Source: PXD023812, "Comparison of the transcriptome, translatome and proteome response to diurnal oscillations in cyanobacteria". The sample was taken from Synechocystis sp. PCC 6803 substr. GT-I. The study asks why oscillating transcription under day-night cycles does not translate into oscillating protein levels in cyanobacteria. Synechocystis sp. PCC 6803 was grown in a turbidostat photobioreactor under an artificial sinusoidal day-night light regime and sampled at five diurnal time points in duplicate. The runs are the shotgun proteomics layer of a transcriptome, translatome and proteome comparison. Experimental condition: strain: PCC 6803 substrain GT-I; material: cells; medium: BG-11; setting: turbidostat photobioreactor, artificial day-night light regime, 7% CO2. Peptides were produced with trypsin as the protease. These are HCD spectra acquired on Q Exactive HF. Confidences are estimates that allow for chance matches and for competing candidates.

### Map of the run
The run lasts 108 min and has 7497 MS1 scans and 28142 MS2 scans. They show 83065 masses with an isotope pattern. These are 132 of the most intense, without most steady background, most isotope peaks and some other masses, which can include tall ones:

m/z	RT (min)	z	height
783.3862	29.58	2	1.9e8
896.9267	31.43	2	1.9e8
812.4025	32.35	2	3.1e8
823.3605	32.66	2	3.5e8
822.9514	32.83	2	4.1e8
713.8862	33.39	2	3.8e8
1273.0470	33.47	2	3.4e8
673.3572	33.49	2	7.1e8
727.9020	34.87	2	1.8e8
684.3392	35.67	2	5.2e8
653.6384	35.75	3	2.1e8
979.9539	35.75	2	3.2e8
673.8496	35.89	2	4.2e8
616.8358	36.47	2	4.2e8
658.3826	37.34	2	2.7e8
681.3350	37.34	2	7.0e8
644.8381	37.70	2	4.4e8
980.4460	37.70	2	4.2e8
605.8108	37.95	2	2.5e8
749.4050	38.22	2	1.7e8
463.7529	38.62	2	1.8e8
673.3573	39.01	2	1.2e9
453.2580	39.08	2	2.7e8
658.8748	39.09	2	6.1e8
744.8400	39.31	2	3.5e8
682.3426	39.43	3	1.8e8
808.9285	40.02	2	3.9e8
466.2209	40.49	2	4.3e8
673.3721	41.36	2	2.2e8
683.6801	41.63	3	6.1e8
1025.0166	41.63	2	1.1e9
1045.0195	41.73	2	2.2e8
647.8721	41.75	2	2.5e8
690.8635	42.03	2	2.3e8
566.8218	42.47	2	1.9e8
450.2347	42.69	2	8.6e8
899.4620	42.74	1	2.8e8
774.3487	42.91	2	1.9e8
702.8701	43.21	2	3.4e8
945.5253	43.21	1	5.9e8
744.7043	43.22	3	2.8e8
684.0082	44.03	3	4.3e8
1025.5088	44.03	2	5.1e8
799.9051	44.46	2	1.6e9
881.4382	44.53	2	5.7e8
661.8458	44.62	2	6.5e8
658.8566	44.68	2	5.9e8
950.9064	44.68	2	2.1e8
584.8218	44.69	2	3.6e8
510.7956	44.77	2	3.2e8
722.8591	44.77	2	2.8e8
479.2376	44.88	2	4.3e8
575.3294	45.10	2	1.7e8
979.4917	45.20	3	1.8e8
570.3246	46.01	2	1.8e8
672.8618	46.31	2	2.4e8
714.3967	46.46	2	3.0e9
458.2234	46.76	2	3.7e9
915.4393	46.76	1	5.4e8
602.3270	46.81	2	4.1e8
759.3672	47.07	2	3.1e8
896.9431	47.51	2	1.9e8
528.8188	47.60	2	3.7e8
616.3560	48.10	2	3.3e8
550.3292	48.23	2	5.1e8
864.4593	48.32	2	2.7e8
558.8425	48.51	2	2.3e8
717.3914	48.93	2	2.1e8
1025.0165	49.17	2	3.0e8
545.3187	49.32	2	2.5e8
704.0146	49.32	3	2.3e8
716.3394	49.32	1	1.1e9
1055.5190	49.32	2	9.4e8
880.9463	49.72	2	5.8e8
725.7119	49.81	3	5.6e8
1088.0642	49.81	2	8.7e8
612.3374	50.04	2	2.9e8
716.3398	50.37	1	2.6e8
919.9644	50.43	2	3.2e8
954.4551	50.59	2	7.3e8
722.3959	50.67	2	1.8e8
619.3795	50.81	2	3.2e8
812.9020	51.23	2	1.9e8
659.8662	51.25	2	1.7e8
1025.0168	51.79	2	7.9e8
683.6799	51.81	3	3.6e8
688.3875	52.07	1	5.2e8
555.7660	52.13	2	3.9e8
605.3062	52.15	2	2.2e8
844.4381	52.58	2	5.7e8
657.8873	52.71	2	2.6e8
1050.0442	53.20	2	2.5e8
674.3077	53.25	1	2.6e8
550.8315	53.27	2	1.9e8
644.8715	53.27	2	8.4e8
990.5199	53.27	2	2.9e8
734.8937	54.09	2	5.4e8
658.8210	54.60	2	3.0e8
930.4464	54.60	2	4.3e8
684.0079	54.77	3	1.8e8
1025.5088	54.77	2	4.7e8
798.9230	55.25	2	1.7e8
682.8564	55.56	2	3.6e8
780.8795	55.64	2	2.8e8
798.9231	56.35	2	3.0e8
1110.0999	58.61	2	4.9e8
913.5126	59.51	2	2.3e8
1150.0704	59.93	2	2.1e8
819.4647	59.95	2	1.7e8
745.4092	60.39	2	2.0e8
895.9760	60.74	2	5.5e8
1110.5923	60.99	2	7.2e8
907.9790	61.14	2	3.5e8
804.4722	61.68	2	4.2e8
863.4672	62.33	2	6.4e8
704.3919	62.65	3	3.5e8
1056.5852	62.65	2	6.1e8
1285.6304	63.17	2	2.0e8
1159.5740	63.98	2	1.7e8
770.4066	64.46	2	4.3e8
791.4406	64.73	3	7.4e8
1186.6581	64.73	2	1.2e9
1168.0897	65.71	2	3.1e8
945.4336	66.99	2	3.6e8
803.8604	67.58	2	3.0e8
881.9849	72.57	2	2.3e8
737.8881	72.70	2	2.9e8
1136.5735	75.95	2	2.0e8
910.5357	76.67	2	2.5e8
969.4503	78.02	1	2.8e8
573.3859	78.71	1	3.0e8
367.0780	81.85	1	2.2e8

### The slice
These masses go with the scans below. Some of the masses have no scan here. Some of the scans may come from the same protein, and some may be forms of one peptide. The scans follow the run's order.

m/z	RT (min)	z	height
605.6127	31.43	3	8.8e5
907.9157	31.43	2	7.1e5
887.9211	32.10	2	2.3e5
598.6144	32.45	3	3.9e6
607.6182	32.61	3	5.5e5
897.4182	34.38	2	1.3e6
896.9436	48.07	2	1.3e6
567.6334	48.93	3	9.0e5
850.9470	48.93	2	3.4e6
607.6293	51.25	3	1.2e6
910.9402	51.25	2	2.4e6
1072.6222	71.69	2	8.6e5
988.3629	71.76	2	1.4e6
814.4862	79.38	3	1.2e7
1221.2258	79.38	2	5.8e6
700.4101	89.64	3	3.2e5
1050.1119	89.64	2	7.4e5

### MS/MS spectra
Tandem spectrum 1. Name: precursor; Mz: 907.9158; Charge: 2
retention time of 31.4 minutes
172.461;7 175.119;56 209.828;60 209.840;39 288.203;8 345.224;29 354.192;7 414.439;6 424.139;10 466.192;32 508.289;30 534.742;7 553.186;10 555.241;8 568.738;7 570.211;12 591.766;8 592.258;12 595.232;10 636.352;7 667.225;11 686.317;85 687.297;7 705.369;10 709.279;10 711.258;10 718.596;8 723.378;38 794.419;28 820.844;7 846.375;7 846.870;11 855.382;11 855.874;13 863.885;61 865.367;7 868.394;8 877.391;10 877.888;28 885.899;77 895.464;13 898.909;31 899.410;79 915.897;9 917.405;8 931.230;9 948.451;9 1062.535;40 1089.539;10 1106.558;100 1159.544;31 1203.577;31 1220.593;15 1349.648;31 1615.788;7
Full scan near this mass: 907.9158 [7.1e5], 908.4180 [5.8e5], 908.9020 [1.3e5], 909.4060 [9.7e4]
Annotated peaks:
y10	1106.558
precursor-NH3 2+	899.410
y1	175.119
y6	723.378
b4	466.192
y12	1349.648
y11-NH3	1203.577
precursor-H2O 2+	898.909
y4	508.289
y3	345.224
y7	794.419
y11	1220.593
y8	895.464
y6-H2O	705.369
y10-NH3	1089.539
b5	595.232
b6	709.279
y2	288.203
y5	636.352
Peptide call: LNTDENPNTASQYGIR plus a sodium ion in place of a proton (+21.982 Da), site not determined
How sure: 90%
Source protein: Thioredoxin (trxA, P52231)

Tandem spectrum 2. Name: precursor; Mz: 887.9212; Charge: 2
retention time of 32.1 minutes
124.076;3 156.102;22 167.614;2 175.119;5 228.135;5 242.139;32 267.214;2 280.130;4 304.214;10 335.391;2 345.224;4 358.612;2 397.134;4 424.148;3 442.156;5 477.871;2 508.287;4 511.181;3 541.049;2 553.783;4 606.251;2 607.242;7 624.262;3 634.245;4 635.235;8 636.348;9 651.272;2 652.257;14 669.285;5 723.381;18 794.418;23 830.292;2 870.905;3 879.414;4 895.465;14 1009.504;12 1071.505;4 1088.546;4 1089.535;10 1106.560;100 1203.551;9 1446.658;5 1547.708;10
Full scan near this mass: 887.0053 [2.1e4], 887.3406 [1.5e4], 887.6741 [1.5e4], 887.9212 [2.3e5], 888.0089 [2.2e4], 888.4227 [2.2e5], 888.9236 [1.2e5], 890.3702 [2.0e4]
Compared with scan 1, the neutral mass is about 39.99 Da lighter. Shared peaks include scan 1's y1, y3, y4, y5, y6, y7, y8 and y10. Shifted by that mass: that scan's b6 to 669.285.
Annotated peaks:
y10	1106.560
y7	794.418
y6	723.381
y8	895.465
b6-NH3	652.257
y9	1009.504
y14	1547.708
y10-NH3	1089.535
y5	636.348
b6	669.285
int(NTD[Dehydrated]E)	442.156
b2	228.135
y13	1446.658
y1	175.119
precursor-NH3 2+	879.414
y10 2+	553.783
y3	345.224
y4	508.287
y10-H2O	1088.546
b6-H2O	651.272
Peptide call: LNTD[Dehydrated]ENPNTASQYGIR
How sure: 80%
Alternative assignments: LNTDE[Dehydrated]NPNTASQYGIR (prob. 10%)
Too few site-determining ions to place the modification firmly.
Source protein: Thioredoxin (trxA, P52231)

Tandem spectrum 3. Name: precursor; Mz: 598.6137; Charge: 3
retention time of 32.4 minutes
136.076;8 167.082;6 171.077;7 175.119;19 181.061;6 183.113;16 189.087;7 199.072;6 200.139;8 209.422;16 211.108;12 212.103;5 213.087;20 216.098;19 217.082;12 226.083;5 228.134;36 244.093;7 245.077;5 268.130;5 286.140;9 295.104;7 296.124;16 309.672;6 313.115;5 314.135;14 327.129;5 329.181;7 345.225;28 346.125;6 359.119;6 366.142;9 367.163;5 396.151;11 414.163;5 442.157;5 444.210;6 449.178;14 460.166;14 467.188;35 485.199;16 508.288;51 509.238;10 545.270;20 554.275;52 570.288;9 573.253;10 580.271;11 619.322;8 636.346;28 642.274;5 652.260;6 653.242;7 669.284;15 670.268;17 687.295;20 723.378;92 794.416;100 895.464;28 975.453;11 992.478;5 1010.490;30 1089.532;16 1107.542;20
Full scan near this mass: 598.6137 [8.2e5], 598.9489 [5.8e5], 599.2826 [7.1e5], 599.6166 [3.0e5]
Annotated peaks:
y7	794.416
y6	723.378
y10 2+	554.275
y4	508.288
b2	228.134
y9	1010.490
y3	345.225
y8	895.464
y5	636.346
y10-H2O 2+	545.270
int(PN[Deamidated])	213.087
b6	687.295
y10	1107.542
int(NT)	216.098
y1	175.119
b6-NH3	670.268
int(PN[Deamidated]T-H2O)	296.124
y10-H2O	1089.532
b6-H2O	669.284
int(PN[Deamidated]T)	314.135
int(NTDE)	460.166
int(TD)	217.082
b2-NH3	211.108
b5	573.253
Y immonium	136.076
a2	200.139
y5-NH3	619.322
int(EN)	244.093
int(TD-CO)	189.087
b3	329.181
b4	444.210
int(DEN)	359.119
int(TDE)	346.125
int(TD-H2O)	199.072
int(NPN[Deamidated])	327.129
y9-H2O	992.478
int(DE)	245.077
int(NP)	212.103
int(EN-H2O)	226.083
Peptide call: LNTDENPN[Deamidated]TASQYGIR
How sure: 40%
Source protein: Thioredoxin (trxA, P52231), if the peptide is right

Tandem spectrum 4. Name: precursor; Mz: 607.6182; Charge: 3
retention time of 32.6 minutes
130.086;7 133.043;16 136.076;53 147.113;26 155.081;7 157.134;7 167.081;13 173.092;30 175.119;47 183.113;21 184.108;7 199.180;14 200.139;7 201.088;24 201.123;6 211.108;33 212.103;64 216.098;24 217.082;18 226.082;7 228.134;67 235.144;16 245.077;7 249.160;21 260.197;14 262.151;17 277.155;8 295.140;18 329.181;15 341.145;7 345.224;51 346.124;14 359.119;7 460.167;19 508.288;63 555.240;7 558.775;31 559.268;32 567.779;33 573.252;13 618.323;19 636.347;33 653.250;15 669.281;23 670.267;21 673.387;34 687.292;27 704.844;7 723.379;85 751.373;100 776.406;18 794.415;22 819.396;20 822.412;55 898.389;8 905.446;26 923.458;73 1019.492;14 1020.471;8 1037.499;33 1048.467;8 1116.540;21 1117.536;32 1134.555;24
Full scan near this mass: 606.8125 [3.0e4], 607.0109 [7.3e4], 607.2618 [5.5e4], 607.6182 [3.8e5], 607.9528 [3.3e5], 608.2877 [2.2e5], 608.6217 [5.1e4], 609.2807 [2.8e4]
Against scan 1, this peptide measures about 6.02 Da heavier. The peaks in common include that scan's y1, y3, y4 and y5.
Annotated peaks:
y6	751.373
y8	923.458
b2	228.134
int(NP)	212.103
y4	508.288
y7	822.412
Y immonium	136.076
y3	345.224
y1	175.119
b2-NH3	211.108
y10 2+	567.779
y5	636.347
y9	1037.499
y10-NH3 2+	559.268
y10-NH3	1117.536
y10-H2O 2+	558.775
int(TA)	173.092
b6	687.292
y8-H2O	905.446
int(NT)	216.098
y10	1134.555
b6-H2O	669.281
y10-H2O	1116.540
b6-NH3	670.267
int(NTDE)	460.167
int(TD)	217.082
b3	329.181
y9-H2O	1019.492
int(TDE)	346.124
b5	573.252
y9-NH3	1020.471
b8	898.389
int(TA-H2O)	155.081
int(ENP)	341.145
int(NP-CO)	184.108
int(DEN)	359.119
a2	200.139
int(DE)	245.077
b5-H2O	555.240
Peptide call: LNTDENPNTAS[Formyl]QYGIR
How sure: 60%
Alternative assignments: LNTDENPNT[Formyl]ASQYGIR (prob. 30%)
Too few site-determining ions to place the modification firmly.
Source protein: Thioredoxin (trxA, P52231)

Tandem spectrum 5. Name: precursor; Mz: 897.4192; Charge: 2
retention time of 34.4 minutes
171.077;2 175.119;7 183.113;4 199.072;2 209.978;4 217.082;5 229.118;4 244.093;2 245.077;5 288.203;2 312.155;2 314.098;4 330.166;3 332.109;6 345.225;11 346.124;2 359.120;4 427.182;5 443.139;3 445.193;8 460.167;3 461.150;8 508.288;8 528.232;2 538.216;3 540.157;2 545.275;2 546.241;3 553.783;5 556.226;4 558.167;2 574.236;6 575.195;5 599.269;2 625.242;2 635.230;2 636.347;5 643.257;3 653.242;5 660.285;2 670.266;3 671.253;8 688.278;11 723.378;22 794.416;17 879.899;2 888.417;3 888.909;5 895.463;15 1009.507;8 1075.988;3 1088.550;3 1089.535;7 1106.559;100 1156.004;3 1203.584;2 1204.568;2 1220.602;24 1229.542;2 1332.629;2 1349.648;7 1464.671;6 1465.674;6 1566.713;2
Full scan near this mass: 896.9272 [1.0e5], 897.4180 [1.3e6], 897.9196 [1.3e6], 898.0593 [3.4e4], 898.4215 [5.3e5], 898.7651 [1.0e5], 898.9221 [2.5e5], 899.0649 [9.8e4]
Relative to scan 1, the neutral mass is about 20.99 Da lighter. Shared peaks include scan 1's y4, y5, y6, y7, y8, y10, y11 and y12. Moved by the same mass: scan 1's b4 to 445.193, b5 to 574.236, b6 to 688.278.
Annotated peaks:
y10	1106.559
y11	1220.602
y6	723.378
y7	794.416
y8	895.463
b6	688.278
y3	345.225
b6-NH3	671.253
y9	1009.507
y4	508.288
int(N[Deamidated]TDE)	461.150
b4	445.193
y1	175.119
y10-NH3	1089.535
y12	1349.648
int(N[Deamidated]TD)	332.109
b5	574.236
y13 iso1	1465.674
y13	1464.671
int(DE)	245.077
y5	636.347
y10 2+	553.783
b4-H2O	427.182
int(N[Deamidated]T)	217.082
precursor-NH3 2+	888.909
b2	229.118
int(DEN)	359.120
b5-H2O	556.226
int(N[Deamidated]TD-H2O)	314.098
b3	330.166
precursor-H2O 2+	888.417
a5	546.241
int(TDEN)	460.167
b6-H2O	670.266
y10-H2O	1088.550
y11-NH3	1203.584
y10-NH3 2+	545.275
b3-H2O	312.155
int(EN)	244.093
int(TDE)	346.124
int(N[Deamidated]T-H2O)	199.072
y2	288.203
a6	660.285
y12-NH3	1332.629
Peptide call: LN[Deamidated]TDENPNTASQYGIR
How sure: 98%
Source protein: Thioredoxin (trxA, P52231)

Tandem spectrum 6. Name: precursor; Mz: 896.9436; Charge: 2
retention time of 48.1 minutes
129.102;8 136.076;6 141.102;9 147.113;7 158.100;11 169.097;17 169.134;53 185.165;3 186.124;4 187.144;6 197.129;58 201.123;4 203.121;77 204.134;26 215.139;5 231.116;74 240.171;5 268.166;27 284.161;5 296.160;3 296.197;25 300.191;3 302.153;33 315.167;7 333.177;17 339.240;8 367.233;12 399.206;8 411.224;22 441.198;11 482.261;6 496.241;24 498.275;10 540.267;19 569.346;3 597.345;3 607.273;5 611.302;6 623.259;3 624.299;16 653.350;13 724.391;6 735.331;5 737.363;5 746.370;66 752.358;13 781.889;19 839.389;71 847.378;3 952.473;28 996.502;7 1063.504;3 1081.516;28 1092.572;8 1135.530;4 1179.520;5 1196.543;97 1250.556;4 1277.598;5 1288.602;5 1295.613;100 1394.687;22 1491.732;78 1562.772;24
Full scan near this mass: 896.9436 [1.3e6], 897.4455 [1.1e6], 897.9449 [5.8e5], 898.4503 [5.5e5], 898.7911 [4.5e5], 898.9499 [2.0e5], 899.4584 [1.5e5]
Annotated peaks:
y11	1295.613
y10	1196.543
y13	1491.732
a2	203.121
b2	231.116
y7	839.389
y13 2+	746.370
int(PV)	197.129
int(PV-CO)	169.134
b3	302.153
y8	952.473
y9	1081.516
int(VAP)	268.166
y2	204.134
int(PVV)	296.197
y14	1562.772
y4	496.241
y12	1394.687
int(PVVD)	411.224
y14 2+	781.889
int(PVVDE)	540.267
y3	333.177
int(AP)	169.097
y5	624.299
int(PVVDEI)	653.350
y6	752.358
int(VAPV)	367.233
b5	498.275
int(AP-CO)	141.102
y1-H2O	129.102
b4	399.206
y3-H2O	315.167
y1	147.113
Y immonium	136.076
y13-H2O 2+	737.363
y10-NH3	1179.520
y6-NH3	735.331
y5-NH3	607.273
y11-H2O	1277.598
y2-H2O	186.124
int(IS)	201.123
y9-H2O	1063.504
a6	569.346
b6	597.345
Peptide call: MVAPVVDEISQQYEGK
How sure: 99%
Source protein: Thioredoxin (trxA, P52231)

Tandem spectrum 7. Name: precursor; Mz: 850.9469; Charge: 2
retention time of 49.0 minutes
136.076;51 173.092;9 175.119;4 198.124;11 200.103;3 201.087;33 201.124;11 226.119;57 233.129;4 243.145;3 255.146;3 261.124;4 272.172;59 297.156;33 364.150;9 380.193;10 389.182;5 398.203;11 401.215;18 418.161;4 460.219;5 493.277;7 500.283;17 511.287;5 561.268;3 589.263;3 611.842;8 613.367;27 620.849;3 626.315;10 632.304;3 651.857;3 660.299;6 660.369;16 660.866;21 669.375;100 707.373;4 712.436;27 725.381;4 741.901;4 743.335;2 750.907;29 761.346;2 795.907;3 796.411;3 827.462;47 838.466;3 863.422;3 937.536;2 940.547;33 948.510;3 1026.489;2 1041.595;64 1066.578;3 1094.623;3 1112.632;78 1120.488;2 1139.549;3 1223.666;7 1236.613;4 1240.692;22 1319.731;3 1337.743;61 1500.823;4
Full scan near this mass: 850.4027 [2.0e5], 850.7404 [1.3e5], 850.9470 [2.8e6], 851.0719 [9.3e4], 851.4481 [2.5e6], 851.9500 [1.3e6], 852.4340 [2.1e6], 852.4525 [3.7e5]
Annotated peaks:
y12 2+	669.375
y10	1112.632
y9	1041.595
y12	1337.743
y2	272.172
int(PQ)	226.119
Y immonium	136.076
y7	827.462
y8	940.547
b2	201.087
int(PQA)	297.156
y13 2+	750.907
y5	613.367
y6	712.436
y11	1240.692
y12-NH3 2+	660.866
y3	401.215
y4	500.283
y12-H2O 2+	660.369
int(PQAT)	398.203
int(PQ-CO)	198.124
int(PQATID)	626.315
a2	173.092
b3	364.150
y11-H2O 2+	611.842
y11-NH3	1223.666
b6	660.299
int(PQATI)	511.287
int(YPQA)	460.219
int(YPQ)	389.182
int(YP)	261.124
int(YP-CO)	233.129
y1	175.119
y13-H2O 2+	741.901
y2-NH3	255.146
y10-H2O	1094.623
int(QA)	200.103
y11 2+	620.849
y12-H2O	1319.731
a6	632.304
a5	561.268
b5	589.263
b7	761.346
b7-H2O	743.335
Peptide call: AEYPQATIDVIVEPR
How sure: 99%
Source protein: Slr0606 protein (slr0606, P74753)

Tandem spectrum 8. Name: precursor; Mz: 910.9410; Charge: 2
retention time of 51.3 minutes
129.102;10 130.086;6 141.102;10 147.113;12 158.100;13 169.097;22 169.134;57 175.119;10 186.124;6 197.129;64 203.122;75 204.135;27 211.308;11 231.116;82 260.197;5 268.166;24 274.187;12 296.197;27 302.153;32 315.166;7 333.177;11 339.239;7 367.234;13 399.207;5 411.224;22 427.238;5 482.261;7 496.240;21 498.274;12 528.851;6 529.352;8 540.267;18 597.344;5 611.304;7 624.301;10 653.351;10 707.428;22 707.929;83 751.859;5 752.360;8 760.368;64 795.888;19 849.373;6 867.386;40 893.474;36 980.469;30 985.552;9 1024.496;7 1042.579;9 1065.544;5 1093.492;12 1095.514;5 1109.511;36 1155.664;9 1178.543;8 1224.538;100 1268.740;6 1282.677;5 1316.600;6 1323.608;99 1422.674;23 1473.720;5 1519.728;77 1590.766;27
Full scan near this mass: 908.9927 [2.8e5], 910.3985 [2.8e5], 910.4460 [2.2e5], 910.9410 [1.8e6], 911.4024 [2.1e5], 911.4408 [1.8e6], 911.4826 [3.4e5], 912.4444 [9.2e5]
Relative to scan 6, the neutral mass is about 27.99 Da heavier. Shared peaks include scan 6's b5, b6, y1, y2, y3, y4, y5 and y6. Shifted by that mass: that scan's y7 to 867.386, y8 to 980.469, y9 to 1109.511, y10 to 1224.538, y11 to 1323.608.
Annotated peaks:
y10	1224.538
y11	1323.608
b2	231.116
y13	1519.728
a2	203.122
int(PV)	197.129
y13 2+	760.368
int(PV-CO)	169.134
y7	867.386
y9	1109.511
b3	302.153
y8	980.469
y2	204.135
int(PVV)	296.197
y14	1590.766
int(VAP)	268.166
y12	1422.674
int(PVVD)	411.224
int(AP)	169.097
y4	496.240
y14 2+	795.888
int(PVVDE)	540.267
int(VAPV)	367.234
y1	147.113
b5	498.274
y3	333.177
y1-H2O	129.102
int(AP-CO)	141.102
y5	624.301
int(PVVDEI)	653.351
y6	752.360
y3-H2O	315.166
y7-H2O	849.373
y2-H2O	186.124
y1-NH3	130.086
b4	399.207
b6	597.344
y13-NH3 2+	751.859
Peptide call: MVAPVVDEIS[Formyl]QQYEGK
How sure: 90%
Source protein: Thioredoxin (trxA, P52231)

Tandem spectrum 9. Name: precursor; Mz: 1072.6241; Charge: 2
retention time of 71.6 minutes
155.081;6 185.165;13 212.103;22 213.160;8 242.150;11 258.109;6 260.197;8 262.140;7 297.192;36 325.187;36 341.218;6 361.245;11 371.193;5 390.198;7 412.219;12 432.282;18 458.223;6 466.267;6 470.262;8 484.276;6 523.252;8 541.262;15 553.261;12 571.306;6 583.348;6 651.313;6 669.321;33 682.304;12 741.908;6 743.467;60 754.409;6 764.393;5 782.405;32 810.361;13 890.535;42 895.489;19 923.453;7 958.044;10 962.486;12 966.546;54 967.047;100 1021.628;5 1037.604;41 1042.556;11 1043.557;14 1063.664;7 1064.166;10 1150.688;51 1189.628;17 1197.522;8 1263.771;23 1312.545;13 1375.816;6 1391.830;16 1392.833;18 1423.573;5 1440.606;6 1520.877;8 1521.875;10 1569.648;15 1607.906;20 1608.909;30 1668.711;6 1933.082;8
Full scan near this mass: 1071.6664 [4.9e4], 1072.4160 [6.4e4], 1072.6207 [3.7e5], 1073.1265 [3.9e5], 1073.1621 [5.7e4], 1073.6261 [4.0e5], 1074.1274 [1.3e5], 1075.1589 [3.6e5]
Annotated peaks:
y18 2+ iso1	967.047
y7	743.467
y18 2+	966.546
y10	1150.688
y8	890.535
y9	1037.604
int(PGGI)	325.187
y14 iso1	1608.909
y11	1263.771
int(PGG)	212.103
y14	1607.906
y12 iso1	1392.833
y4	432.282
y12	1391.830
int(PGGISE)	541.262
a2	185.165
int(PGGIS)	412.219
y3	361.245
y13 iso1	1521.875
y2	260.197
y13	1520.877
b2	213.160
int(ISEQ)	458.223
int(EQIL)	484.276
int(EQI)	371.193
Peptide call: LVPGGISEQILFFPTIATLK
How sure: 99%
Source protein: Slr0606 protein (slr0606, P74753)

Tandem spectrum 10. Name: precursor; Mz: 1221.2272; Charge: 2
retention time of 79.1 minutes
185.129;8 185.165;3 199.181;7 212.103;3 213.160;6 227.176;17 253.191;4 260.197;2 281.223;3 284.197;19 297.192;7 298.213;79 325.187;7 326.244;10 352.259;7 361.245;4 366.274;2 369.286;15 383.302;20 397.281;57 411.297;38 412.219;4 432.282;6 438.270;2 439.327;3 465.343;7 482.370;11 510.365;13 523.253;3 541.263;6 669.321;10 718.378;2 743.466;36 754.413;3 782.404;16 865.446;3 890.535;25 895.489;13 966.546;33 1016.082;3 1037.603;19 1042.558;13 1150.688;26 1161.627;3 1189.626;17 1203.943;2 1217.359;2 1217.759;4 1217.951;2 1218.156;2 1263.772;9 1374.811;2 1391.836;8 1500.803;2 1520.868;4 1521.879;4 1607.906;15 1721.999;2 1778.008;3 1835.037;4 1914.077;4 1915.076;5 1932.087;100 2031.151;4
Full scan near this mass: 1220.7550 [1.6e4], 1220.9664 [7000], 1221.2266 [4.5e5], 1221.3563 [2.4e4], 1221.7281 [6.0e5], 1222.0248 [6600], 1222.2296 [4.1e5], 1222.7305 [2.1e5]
Relative to scan 9, the neutral mass is about 297.21 Da heavier. Shared peaks include scan 9's y8, y9, y10, y11, y12, y13, y14 and y18 2+. Shifted by that mass: scan 9's b2 to 510.365 (b5 here).
Annotated peaks:
y18	1932.087
b3	298.213
int(LALV)	397.281
b4	411.297
y7	743.466
y18 2+	966.546
y10	1150.688
y8	890.535
a4	383.302
int(ALV)	284.197
y9	1037.603
b2	227.176
y14	1607.906
b5	510.365
a5	482.370
y11	1263.772
int(LA)	185.129
y12	1391.836
int(PGGI)	325.187
a2	199.181
y4	432.282
int(PGGISE)	541.263
int(LV)	213.160
y18-H2O iso1	1915.076
y19	2031.151
y3	361.245
y13 iso1	1521.879
y17	1835.037
y13	1520.868
y18-H2O	1914.077
int(PGGIS)	412.219
y19 2+	1016.082
y16	1778.008
int(LV-CO)	185.165
int(PGG)	212.103
y2	260.197
y12-NH3	1374.811
Peptide call: ILALVPGGISEQILFFPTIATLK
How sure: 99%
Source protein: Slr0606 protein (slr0606, P74753)

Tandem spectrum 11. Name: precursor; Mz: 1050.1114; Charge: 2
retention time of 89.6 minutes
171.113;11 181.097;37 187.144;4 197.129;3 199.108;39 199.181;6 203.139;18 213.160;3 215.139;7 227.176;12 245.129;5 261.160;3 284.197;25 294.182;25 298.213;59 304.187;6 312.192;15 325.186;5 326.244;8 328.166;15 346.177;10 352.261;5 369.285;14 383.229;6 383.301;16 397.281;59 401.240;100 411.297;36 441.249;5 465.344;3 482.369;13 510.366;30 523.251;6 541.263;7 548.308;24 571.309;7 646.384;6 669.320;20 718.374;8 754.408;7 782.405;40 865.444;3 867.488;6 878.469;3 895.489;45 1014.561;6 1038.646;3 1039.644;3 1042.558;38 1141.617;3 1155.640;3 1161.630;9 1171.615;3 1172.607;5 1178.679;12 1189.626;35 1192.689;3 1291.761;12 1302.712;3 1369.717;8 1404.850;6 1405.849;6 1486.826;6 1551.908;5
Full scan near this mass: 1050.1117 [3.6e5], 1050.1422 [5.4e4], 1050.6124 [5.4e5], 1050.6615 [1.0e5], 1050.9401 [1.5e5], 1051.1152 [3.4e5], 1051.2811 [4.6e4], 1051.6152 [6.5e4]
Against scan 10, this peptide measures about 342.23 Da lighter. The peaks in common include that scan's b2, b3, b4 and b5. Shifted by that mass: that scan's y7 to 401.240 (y4 here), y8 to 548.308 (y5 here).
Annotated peaks:
y4	401.240
b3	298.213
int(LALV)	397.281
b4	411.297
b5	510.366
int(PTI-H2O)	294.182
int(ALV)	284.197
y5	548.308
y2	203.139
a4	383.301
int(PTI)	312.192
int(FPT-H2O)	328.166
a5	482.369
b13	1291.761
b2	227.176
b12	1178.679
int(FPT)	346.177
int(PGGISE)	541.263
y4-H2O	383.229
a2	199.181
y3	304.187
b14 iso1	1405.849
b14	1404.850
b15	1551.908
int(PGGI)	325.186
Peptide call: ILALVPGGISEQILFFPTIA
How sure: 99%
Source protein: Slr0606 protein (slr0606, P74753)

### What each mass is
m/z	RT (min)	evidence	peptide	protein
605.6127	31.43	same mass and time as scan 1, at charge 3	LNTDENPNTASQYGIR with a sodium ion in place of a proton (+21.982 Da) (unlocalised)	trxA
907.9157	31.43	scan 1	LNTDENPNTASQYGIR and a sodium ion in place of a proton (+21.982 Da), position not fixed by the fragments	trxA
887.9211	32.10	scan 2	LNTD[Dehydrated]ENPNTASQYGIR (site uncertain)	trxA
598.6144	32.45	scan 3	LNTDENPN[Deamidated]TASQYGIR (only a guess)	trxA, if the peptide is right
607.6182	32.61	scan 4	LNTDENPNTAS[Formyl]QYGIR (site uncertain)	trxA
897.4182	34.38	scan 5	LN[Deamidated]TDENPNTASQYGIR	trxA
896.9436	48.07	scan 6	MVAPVVDEISQQYEGK	trxA
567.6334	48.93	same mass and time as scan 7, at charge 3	AEYPQATIDVIVEPR	Slr0606 protein (P74753)
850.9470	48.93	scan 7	AEYPQATIDVIVEPR	Slr0606 protein (P74753)
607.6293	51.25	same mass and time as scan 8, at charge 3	MVAPVVDEIS[Formyl]QQYEGK	trxA
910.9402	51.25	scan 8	MVAPVVDEIS[Formyl]QQYEGK	trxA
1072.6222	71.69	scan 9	LVPGGISEQILFFPTIATLK	Slr0606 protein (P74753)
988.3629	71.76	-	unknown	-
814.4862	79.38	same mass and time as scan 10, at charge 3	ILALVPGGISEQILFFPTIATLK	Slr0606 protein (P74753)
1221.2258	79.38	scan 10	ILALVPGGISEQILFFPTIATLK	Slr0606 protein (P74753)
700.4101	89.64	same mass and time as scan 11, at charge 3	ILALVPGGISEQILFFPTIA	Slr0606 protein (P74753)
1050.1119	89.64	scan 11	ILALVPGGISEQILFFPTIA	Slr0606 protein (P74753)

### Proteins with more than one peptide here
- Scans 1, 2, 4, 5, 6 and 8: 2 peptides of Thioredoxin (trxA, P52231). These scans cover residues 37-52 and 58-73 of its 107 residues. Scan 3 may belong here too.
- Scans 7, 9, 10 and 11: 4 peptides of Slr0606 protein (slr0606, P74753). These scans cover residues 3-40 of its 317 residues.